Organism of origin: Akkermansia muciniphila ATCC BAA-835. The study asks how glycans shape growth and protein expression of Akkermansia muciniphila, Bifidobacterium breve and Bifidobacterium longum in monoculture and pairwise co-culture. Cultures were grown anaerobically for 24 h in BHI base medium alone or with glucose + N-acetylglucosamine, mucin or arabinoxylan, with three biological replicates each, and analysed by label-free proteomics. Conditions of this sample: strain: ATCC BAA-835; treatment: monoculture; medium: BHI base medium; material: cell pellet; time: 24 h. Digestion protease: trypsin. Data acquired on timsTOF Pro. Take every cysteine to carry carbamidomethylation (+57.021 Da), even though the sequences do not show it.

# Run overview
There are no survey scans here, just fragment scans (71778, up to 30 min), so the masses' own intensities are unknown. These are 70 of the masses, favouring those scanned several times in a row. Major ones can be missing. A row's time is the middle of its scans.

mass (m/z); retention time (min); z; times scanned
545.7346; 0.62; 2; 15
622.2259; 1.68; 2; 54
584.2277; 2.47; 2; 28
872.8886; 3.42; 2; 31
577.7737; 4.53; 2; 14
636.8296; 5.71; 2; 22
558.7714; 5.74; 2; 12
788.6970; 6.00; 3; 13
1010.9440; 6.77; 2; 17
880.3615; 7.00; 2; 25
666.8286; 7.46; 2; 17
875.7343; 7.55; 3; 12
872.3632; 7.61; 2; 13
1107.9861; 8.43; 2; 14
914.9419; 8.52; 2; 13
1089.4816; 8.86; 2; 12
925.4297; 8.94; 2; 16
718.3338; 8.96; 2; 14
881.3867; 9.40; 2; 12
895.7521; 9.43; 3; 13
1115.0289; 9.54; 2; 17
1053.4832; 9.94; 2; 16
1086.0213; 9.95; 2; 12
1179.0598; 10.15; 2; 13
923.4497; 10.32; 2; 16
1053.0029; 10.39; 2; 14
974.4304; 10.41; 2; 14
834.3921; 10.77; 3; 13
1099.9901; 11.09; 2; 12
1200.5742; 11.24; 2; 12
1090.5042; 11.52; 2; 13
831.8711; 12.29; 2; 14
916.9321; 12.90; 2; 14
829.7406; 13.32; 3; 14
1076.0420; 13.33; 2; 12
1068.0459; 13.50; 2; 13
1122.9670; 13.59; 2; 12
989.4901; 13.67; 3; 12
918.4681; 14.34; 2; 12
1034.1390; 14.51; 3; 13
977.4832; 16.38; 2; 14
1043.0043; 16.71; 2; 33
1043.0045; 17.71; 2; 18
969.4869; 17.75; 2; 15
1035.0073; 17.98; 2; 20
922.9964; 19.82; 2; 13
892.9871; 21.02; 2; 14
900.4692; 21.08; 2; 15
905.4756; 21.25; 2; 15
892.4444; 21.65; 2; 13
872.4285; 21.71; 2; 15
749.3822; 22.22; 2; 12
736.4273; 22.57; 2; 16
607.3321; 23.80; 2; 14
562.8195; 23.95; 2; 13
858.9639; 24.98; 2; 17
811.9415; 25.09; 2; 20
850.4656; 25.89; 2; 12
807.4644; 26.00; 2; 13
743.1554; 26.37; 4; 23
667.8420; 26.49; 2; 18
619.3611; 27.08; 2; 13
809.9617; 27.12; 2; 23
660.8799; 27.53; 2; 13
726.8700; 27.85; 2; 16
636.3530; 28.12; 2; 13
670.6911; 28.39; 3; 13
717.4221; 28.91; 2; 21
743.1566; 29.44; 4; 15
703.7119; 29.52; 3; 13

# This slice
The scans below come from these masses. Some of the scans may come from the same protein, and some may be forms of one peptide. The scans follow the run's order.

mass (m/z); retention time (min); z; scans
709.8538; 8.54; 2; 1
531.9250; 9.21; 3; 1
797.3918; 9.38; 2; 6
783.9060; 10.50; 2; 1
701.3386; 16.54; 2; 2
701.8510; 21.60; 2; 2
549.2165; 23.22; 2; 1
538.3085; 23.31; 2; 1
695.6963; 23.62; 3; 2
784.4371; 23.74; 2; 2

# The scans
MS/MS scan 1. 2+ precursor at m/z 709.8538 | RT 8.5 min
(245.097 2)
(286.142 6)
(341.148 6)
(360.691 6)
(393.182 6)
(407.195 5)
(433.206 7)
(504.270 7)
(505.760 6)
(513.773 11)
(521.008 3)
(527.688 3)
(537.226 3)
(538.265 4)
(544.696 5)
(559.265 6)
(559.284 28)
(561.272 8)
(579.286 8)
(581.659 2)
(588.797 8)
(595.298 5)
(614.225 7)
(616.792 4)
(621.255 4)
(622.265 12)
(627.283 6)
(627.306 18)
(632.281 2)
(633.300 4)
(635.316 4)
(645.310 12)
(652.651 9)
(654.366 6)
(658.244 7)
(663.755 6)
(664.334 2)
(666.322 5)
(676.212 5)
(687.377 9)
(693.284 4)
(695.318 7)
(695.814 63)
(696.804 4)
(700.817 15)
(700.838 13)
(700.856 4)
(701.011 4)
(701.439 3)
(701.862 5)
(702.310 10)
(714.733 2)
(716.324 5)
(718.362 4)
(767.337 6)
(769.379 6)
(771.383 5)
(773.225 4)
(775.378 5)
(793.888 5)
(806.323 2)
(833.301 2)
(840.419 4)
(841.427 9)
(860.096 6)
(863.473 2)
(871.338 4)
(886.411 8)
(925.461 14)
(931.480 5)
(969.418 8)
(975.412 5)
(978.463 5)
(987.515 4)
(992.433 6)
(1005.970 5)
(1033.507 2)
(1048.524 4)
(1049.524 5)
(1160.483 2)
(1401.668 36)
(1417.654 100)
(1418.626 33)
Annotated peaks:
627.306,y5
769.379,y7 +AA
840.419,y8 +A
579.286,b5
561.272,b5-H2O
633.300,b6-NH3
Best match: QEIHAAAAPEPER
Conf.: 90%
Protein: DNA mismatch repair protein MutL (mutL, B2ULE2)

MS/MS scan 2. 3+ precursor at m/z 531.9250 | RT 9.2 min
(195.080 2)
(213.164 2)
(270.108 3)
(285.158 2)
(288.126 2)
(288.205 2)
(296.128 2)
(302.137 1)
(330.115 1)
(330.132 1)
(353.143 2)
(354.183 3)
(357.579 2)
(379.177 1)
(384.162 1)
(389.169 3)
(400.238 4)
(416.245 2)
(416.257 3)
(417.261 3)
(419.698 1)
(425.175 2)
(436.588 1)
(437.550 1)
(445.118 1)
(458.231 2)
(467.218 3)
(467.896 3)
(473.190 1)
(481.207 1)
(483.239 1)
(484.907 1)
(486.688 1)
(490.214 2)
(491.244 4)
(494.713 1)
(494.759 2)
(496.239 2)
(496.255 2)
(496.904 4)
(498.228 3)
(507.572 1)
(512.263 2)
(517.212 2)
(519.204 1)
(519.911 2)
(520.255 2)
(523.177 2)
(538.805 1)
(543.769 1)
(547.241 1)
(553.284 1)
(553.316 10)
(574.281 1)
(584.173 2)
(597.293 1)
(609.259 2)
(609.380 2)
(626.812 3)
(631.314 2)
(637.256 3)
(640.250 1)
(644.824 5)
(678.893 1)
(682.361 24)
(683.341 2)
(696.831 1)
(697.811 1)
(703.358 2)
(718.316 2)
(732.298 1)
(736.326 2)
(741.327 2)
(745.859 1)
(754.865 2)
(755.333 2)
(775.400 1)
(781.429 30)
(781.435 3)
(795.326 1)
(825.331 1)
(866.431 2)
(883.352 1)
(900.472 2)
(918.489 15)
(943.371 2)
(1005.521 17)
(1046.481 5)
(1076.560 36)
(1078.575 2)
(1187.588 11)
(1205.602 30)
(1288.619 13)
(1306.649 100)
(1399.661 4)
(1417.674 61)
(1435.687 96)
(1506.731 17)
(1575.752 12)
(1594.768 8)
Annotated peaks:
288.205,y2 +IR
416.257,y3 +Q
553.316,y4 +H
682.361,y5 +E
781.429,y6 +V
918.489,y7 +H
1005.521,y8 +S
1076.560,y9 +A
1205.602,y10 +E
1306.649,y11 +T
1435.687,y12 +E
1506.731,y13 +A
389.169,b4
900.472,y7-H2O
1187.588,y10-H2O
644.824,y11-H2O^2
1417.674,y12-H2O
270.108,b3-H2O
795.326,b8-H2O
425.175,internal-EASH
Best match: SAETEASHVEHQIR
Conf.: 75%
Alternatives: SAETEASHVEHQLR (confidence 20%)
The sequence fits with Ile and with Leu.
Protein: DNA mismatch repair protein MutL (mutL, B2ULE2)

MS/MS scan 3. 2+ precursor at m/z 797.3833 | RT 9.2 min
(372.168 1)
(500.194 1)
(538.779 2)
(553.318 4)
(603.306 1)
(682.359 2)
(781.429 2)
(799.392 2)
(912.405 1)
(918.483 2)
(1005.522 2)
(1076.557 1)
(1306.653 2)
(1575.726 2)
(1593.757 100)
Annotated peaks:
553.318,y4
682.359,y5 +E
781.429,y6 +V
918.483,y7 +H
1005.522,y8 +S
1076.557,y9 +A
538.779,y9^2
603.306,y10^2 +E
1306.653,y11 +T
912.405,b9
500.194,b5-H2O
1593.757,precursor
Best match: SAETEASHVEHQIR
Conf.: 75%
Alternatives: SAETEASHVEHQLR (confidence 20%)
The sequence fits with Ile and with Leu.
Protein: DNA mismatch repair protein MutL (mutL, B2ULE2)

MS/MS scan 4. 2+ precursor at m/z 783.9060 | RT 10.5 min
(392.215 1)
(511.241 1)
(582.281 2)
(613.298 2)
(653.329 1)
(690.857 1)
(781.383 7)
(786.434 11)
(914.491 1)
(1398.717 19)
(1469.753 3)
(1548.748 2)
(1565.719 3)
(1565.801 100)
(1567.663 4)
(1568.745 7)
Annotated peaks:
392.215,y4
786.434,y8
914.491,y9 +Q
1398.717,y15
1469.753,y16 +A
582.281,b7
653.329,b8 +A
781.383,b9 +Q
690.857,y15-H2O^2
Best match: PAPASSAAQPPLSSSAK
Conf.: 90%
Protein: DNA mismatch repair protein MutL (mutL, B2ULE2)

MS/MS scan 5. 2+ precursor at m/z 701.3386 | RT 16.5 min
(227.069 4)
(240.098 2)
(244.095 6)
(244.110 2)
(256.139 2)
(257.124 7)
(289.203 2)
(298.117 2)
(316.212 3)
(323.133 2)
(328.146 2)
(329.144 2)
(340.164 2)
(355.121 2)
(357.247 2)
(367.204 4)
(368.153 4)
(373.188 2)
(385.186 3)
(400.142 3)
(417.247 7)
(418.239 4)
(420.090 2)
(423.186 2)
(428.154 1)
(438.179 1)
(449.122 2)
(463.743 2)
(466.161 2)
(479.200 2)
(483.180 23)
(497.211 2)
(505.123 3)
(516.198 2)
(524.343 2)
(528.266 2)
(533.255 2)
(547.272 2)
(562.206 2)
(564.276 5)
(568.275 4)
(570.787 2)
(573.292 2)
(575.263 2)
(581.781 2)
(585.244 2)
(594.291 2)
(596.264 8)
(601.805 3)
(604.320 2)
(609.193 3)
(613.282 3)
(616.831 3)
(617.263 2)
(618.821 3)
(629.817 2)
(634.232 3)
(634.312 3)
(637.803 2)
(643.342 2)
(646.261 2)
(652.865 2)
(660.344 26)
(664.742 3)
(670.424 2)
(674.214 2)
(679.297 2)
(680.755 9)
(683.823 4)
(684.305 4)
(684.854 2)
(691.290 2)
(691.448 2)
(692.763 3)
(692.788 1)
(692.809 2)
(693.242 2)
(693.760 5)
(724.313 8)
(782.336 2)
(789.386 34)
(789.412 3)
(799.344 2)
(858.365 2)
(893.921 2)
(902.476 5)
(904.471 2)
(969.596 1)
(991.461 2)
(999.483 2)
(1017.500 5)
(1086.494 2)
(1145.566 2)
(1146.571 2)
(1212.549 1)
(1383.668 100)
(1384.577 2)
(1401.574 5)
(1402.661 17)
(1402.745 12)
Annotated peaks:
417.247,y3 +EIR
660.344,y5 +GW
789.386,y6 +E
902.476,y7 +L
1017.500,y8 +D
1145.566,y9 +Q
573.292,y9^2
257.124,b2 +QQ
385.186,b3 +Q
799.344,b7
999.483,y8-H2O
564.276,y9-H2O^2
240.098,b2-NH3
368.153,b3-NH3
483.180,b4-NH3
596.264,b5-NH3
724.313,b6-H2O
782.336,b7-NH3
1146.571,y9 isotope
Best match: QQQDLEGWEIR
Conf.: 99%
Protein: DNA mismatch repair protein MutL (mutL, B2ULE2)

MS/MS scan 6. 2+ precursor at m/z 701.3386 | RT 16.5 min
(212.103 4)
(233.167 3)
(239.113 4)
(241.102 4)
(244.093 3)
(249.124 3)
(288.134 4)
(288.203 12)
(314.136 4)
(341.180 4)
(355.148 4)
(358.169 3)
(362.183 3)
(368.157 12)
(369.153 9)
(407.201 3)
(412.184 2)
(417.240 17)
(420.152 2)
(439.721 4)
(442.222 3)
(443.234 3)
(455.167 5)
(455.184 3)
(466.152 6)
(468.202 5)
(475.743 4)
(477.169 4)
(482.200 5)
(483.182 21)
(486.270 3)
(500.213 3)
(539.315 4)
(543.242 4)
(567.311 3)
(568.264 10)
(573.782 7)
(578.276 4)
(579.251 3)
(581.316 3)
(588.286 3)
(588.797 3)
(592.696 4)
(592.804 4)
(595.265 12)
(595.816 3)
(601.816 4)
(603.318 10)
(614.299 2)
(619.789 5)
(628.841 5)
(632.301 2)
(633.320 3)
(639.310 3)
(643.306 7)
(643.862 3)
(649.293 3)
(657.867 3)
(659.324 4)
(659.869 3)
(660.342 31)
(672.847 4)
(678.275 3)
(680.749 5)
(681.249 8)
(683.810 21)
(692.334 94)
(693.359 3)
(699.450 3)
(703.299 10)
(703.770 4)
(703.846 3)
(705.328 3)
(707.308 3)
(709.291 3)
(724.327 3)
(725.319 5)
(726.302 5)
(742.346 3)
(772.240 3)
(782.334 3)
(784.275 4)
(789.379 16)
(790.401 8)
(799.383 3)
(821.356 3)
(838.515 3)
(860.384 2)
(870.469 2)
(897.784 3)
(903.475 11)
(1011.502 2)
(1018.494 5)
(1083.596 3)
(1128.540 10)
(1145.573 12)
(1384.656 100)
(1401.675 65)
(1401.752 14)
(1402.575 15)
The same precursor as scan 5 and at about the same time. The peaks in common include scan 5's y3, y5, y6 and y9.
Annotated peaks:
288.203,y2 +IR
417.240,y3 +E
603.318,y4 +W
660.342,y5 +G
789.379,y6 +E
1145.573,y9 +QDL
500.213,b4
742.346,b6 +LE
443.234,y7-NH3^2
1128.540,y9-NH3
239.113,b2-H2O
368.157,b3-NH3
482.200,b4-H2O
483.182,b4-NH3
724.327,b6-H2O
725.319,b6-NH3
782.334,b7-NH3
692.334,precursor-H2O^2
1401.675,precursor
Best match: QQQDLEGWEIR
Conf.: 99%
Protein: DNA mismatch repair protein MutL (mutL, B2ULE2)

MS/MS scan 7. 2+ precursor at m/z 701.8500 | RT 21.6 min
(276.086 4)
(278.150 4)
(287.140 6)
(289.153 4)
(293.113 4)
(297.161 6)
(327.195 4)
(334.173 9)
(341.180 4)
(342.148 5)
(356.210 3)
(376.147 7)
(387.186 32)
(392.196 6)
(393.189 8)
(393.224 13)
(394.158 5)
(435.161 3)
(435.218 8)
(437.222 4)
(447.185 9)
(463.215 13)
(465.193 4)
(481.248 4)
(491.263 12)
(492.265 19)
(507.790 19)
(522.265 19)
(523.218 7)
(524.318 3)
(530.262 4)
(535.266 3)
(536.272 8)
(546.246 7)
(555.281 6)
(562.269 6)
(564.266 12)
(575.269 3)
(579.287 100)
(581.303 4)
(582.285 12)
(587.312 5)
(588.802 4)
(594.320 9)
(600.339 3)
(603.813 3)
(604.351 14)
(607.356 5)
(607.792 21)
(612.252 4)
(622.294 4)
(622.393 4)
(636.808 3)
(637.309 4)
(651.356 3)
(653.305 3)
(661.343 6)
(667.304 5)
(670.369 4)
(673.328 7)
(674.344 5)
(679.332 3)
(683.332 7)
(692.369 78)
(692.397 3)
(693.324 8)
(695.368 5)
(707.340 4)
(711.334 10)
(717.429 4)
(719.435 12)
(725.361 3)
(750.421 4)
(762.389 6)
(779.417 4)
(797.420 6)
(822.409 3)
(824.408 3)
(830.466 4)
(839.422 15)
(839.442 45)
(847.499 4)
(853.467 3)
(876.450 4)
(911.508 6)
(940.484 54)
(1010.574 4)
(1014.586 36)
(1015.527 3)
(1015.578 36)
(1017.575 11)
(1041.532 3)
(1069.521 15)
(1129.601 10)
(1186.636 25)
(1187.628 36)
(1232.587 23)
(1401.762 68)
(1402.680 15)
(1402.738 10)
Annotated peaks:
393.224,y3 +FAR
522.265,y4 +E
579.287,y5 +G
692.369,y6 +I
839.442,y7 +F
940.484,y8 +T
1069.521,y9 +E
535.266,y9^2
1232.587,y10 +Y
334.173,b3 +VAY
463.215,b4 +E
564.266,b5 +T
711.334,b6 +F
824.408,b7 +I
562.269,y5-NH3
822.409,y7-NH3
607.792,y10-H2O^2
546.246,b5-H2O
693.324,b6-H2O
536.272,a5
683.332,a6
376.147,internal-YET-H2O
394.158,internal-YET
465.193,internal-AYET
Best match: VAYETFIGEFAR
Conf.: 99%
Protein: DNA mismatch repair protein MutL (mutL, B2ULE2)

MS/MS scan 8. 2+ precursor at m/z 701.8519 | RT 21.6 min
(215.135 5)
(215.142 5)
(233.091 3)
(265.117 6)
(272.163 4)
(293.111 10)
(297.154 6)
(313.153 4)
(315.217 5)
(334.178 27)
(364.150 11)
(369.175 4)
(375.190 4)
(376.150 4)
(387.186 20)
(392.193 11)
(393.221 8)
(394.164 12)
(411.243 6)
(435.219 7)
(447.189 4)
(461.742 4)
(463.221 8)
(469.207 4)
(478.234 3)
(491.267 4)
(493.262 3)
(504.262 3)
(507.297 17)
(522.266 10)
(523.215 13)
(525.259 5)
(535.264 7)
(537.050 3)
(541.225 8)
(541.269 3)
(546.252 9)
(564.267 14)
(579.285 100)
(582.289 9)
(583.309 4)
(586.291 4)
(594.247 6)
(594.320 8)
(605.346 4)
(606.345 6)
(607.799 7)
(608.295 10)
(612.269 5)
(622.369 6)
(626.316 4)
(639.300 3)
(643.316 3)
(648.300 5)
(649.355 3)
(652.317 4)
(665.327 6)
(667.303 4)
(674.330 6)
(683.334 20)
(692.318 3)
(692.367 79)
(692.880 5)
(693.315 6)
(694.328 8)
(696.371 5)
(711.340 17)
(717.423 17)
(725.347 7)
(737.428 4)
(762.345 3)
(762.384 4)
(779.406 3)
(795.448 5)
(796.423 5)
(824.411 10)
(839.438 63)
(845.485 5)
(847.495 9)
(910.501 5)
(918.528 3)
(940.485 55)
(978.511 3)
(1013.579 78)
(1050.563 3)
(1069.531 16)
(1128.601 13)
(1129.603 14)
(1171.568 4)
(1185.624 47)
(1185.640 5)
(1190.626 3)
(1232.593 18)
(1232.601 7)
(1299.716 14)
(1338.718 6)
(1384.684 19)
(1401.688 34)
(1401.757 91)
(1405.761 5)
The same precursor as scan 7 and at about the same time. Recurring here: scan 7's y4, y5, y6, y7, y8, y9, y9^2 and y10.
Annotated peaks:
393.221,y3 +FAR
522.266,y4 +E
579.285,y5 +G
692.367,y6 +I
839.438,y7 +F
940.485,y8 +T
1069.531,y9 +E
535.264,y9^2
1232.593,y10 +Y
652.317,y11^2 +A
334.178,b3 +VAY
463.221,b4 +E
564.267,b5 +T
711.340,b6 +F
824.411,b7 +I
504.262,y4-H2O
461.742,y8-H2O^2
607.799,y10-H2O^2
608.295,y10-NH3^2
643.316,y11-H2O^2
546.252,b5-H2O
693.315,b6-H2O
435.219,a4
683.334,a6
796.423,a7
364.150,internal-AYE
541.225,internal-YETF
Best match: VAYETFIGEFAR
Conf.: 99%
Protein: DNA mismatch repair protein MutL (mutL, B2ULE2)

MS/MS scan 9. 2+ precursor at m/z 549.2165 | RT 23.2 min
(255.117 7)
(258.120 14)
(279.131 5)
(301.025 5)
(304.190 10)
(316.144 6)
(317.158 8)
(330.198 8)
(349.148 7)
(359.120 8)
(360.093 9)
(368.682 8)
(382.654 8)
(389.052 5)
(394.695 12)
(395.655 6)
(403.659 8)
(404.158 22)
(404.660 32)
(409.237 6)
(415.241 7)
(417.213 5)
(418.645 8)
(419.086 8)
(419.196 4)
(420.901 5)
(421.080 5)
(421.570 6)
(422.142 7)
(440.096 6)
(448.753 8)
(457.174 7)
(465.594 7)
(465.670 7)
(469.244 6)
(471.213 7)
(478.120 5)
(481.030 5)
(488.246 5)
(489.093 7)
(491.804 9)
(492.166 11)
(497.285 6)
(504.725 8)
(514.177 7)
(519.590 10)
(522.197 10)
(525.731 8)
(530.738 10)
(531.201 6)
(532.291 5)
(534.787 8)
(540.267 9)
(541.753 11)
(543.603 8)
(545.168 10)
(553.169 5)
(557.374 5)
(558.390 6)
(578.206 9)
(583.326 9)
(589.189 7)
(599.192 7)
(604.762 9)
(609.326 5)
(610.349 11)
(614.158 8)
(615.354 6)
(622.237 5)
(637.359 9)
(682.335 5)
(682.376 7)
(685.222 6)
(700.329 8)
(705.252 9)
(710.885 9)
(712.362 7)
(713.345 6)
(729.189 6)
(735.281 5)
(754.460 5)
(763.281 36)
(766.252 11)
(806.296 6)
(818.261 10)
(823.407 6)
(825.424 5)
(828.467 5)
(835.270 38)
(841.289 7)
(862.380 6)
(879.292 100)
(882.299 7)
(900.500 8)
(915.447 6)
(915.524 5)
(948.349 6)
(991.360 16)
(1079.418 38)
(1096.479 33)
Annotated peaks: -
Best match: not identified

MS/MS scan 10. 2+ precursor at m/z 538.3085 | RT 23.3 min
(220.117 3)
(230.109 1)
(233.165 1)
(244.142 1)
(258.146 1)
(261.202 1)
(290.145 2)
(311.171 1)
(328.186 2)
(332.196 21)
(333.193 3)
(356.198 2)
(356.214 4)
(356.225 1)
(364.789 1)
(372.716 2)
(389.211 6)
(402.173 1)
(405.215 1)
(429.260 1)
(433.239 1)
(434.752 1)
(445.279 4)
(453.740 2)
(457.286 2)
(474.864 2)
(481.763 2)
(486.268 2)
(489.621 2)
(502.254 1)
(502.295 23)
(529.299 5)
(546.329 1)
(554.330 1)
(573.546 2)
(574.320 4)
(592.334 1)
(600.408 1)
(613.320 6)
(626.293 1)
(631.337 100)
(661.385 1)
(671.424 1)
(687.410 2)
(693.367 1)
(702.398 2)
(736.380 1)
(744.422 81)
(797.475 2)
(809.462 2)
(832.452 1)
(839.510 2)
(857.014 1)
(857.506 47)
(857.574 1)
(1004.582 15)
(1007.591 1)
Annotated peaks:
290.145,y2 +DR
389.211,y3 +V
502.295,y4 +L
631.337,y5 +E
744.422,y6 +L
372.716,y6^2
857.506,y7 +L
429.260,y7^2
1004.582,y8 +F
332.196,b3 +AFL
445.279,b4 +L
574.320,b5 +E
687.410,b6 +L
613.320,y5-H2O
546.329,a5
529.299,precursor-H2O^2
328.186,internal-LVD
356.214,internal-LLE
Best match: AFLLELVDR
Conf.: 99%
Protein: DNA mismatch repair protein MutL (mutL, B2ULE2)

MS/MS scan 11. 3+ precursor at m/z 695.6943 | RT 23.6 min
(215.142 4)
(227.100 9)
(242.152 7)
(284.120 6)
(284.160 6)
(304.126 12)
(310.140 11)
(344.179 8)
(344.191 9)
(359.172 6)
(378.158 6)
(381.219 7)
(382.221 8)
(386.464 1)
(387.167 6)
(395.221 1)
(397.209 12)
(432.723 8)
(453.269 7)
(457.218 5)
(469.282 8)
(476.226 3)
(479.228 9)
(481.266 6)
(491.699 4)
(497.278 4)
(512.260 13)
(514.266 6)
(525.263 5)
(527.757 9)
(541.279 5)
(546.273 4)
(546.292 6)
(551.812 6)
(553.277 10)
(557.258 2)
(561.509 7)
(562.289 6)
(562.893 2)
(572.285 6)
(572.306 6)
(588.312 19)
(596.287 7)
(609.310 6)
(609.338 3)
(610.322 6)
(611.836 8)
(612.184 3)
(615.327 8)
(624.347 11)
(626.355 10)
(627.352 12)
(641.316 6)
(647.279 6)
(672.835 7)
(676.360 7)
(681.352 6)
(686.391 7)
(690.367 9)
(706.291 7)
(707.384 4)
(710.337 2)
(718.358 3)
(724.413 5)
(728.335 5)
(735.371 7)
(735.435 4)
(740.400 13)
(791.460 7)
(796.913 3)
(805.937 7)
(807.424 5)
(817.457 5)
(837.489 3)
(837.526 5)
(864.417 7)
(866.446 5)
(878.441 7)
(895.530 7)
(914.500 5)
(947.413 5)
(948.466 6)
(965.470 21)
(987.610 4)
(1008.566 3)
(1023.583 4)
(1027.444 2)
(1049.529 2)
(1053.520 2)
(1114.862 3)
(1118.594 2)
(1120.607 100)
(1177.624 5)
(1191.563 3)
Annotated peaks:
381.219,y3 +HPK
512.260,y4 +M
724.413,y6 +VL
837.489,y7 +L
1023.583,y9 +EG
1120.607,y10 +P
805.937,y14^2
610.322,y16^3 +FA
588.312,b5
735.371,b6 +F
864.417,b7 +E
965.470,b8 +T
1191.563,b10 +PE
707.384,y6-NH3
551.812,y10-H2O^2
740.400,y13-H2O^2
796.913,y14-H2O^2
387.167,b3-NH3
457.218,b4-H2O
718.358,b6-NH3
284.120,internal-PEG
Best match: QQFALFETPEGLVLMHPK
Conf.: 99%
Protein: DNA mismatch repair protein MutL (mutL, B2ULE2)

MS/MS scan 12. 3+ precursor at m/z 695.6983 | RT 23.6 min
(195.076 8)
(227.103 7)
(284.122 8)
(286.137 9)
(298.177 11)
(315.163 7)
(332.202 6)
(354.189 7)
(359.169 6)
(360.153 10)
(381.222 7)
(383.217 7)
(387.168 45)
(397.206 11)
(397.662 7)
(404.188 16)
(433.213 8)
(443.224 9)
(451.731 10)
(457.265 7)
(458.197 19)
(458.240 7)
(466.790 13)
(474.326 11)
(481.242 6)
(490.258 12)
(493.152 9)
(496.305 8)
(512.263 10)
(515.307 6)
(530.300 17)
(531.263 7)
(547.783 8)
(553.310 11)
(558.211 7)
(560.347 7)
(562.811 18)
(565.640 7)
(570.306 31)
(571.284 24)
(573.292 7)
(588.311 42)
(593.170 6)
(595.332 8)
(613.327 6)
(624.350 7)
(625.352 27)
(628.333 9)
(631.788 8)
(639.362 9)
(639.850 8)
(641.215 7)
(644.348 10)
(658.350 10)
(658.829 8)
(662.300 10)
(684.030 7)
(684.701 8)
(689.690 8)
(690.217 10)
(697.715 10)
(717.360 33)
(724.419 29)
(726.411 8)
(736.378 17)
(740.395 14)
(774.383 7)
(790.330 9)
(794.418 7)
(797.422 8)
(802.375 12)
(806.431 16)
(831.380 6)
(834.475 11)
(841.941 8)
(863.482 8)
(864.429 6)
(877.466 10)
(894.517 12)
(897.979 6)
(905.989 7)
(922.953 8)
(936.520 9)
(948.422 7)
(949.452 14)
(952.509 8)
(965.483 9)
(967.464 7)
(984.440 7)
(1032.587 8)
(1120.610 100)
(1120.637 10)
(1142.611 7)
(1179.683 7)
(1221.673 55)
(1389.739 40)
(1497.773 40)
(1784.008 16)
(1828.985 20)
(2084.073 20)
Same precursor as scan 11 and at about the same time. Shared peaks include scan 11's b5, b7, b8, y3, y4, y6 and y10.
Annotated peaks:
381.222,y3 +HPK
512.263,y4 +M
625.352,y5 +L
724.419,y6 +V
894.517,y8 +GL
1120.610,y10 +PE
1221.673,y11 +T
1497.773,y13 +FE
1828.985,y16 +FAL
404.188,b3 +QQF
588.311,b5 +AL
864.429,b7 +FE
965.483,b8 +T
740.395,y13-H2O^2
797.422,y14-NH3^2
905.989,y16-H2O^2
387.168,b3-NH3
458.197,b4-NH3
570.306,b5-H2O
571.284,b5-NH3
717.360,b6-H2O
689.690,precursor-H2O^3
227.103,internal-PE
284.122,internal-PEG
397.206,internal-PEGL
Best match: QQFALFETPEGLVLMHPK
Conf.: 99%
Protein: DNA mismatch repair protein MutL (mutL, B2ULE2)

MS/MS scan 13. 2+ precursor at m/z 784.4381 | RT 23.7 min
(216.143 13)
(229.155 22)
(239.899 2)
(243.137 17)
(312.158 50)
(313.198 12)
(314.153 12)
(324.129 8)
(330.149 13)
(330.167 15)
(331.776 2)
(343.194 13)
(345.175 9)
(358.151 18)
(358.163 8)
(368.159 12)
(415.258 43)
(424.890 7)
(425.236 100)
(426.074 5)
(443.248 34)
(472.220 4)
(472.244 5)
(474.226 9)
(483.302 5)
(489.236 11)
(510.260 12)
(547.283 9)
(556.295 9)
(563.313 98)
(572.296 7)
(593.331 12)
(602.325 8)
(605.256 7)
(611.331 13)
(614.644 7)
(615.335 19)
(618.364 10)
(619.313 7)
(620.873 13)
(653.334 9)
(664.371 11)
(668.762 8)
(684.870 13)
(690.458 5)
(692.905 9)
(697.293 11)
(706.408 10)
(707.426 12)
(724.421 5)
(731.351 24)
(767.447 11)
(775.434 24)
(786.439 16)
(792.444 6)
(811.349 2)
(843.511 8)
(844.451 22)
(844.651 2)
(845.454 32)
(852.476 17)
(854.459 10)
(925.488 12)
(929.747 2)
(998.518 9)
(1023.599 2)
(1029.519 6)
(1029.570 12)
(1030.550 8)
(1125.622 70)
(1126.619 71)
Annotated peaks:
489.236,y4
602.325,y5 +L
844.451,y7 +LE
1125.622,y10 +PAL
563.313,y10^2
243.137,b2 +IE
330.167,b3 +S
443.248,b4 +I
611.331,b6 +PA
724.421,b7 +L
472.220,y4-NH3
312.158,b3-H2O
425.236,b4-H2O
593.331,b6-H2O
706.408,b7-H2O
775.434,precursor-H2O^2
1126.619,y10 isotope
Best match: IESIPALLELENAR
Conf.: 99%
Protein: DNA mismatch repair protein MutL (mutL, B2ULE2)

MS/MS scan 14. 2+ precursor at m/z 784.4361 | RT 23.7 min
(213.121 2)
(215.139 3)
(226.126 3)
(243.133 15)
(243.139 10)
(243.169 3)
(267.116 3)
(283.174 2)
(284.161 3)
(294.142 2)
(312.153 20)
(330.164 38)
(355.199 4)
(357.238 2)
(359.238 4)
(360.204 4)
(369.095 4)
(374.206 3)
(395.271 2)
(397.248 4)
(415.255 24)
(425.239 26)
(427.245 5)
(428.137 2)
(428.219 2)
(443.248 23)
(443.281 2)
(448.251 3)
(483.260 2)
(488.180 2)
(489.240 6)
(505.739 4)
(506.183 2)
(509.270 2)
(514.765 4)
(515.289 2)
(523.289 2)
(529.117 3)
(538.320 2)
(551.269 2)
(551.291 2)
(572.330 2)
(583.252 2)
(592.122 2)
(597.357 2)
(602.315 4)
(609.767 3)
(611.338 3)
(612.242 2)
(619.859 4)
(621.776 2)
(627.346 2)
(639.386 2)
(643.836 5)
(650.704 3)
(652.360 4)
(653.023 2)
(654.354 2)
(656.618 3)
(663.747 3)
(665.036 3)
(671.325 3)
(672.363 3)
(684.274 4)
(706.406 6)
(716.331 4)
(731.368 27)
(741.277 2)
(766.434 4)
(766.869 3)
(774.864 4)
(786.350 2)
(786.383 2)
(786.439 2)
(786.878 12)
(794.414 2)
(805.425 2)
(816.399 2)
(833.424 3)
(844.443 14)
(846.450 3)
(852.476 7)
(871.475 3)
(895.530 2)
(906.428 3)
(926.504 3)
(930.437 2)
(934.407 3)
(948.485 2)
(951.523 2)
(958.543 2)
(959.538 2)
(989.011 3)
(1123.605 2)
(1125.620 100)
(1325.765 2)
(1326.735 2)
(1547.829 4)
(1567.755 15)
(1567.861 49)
Same precursor as scan 13 and at about the same time. The peaks in common include that scan's b2, b3, b4, b6, y4, y5, y7 and y10.
Annotated peaks:
360.204,y3 +NAR
489.240,y4 +E
602.315,y5 +L
731.368,y6 +E
844.443,y7 +L
1125.620,y10 +PAL
619.859,y11^2 +I
1325.765,y12 +S
243.133,b2 +IE
330.164,b3 +S
443.248,b4 +I
611.338,b6 +PA
312.153,b3-H2O
425.239,b4-H2O
706.406,b7-H2O
215.139,a2
415.255,a4
1567.861,precursor
Best match: IESIPALLELENAR
Conf.: 99%
Protein: DNA mismatch repair protein MutL (mutL, B2ULE2)

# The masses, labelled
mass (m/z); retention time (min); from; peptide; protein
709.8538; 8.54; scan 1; QEIHAAAAPEPER; mutL
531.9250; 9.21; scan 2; SAETEASHVEHQIR (I or L uncertain); mutL
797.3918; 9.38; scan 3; SAETEASHVEHQIR (I or L uncertain); mutL
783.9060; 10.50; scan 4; PAPASSAAQPPLSSSAK; mutL
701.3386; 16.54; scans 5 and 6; QQQDLEGWEIR; mutL
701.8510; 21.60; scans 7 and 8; VAYETFIGEFAR; mutL
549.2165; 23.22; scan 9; unlabelled; -
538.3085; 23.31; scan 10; AFLLELVDR; mutL
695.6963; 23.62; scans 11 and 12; QQFALFETPEGLVLMHPK; mutL
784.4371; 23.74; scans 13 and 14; IESIPALLELENAR; mutL

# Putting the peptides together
- Scans 1, 2, 3, 4, 5, 6, 7, 8, 10, 11, 12, 13 and 14: 8 peptides of DNA mismatch repair protein MutL (mutL, B2ULE2). These scans cover residues 115-125, 163-176, 332-344, 376-392, 454-471, 535-557 and 570-581 of its 633 residues.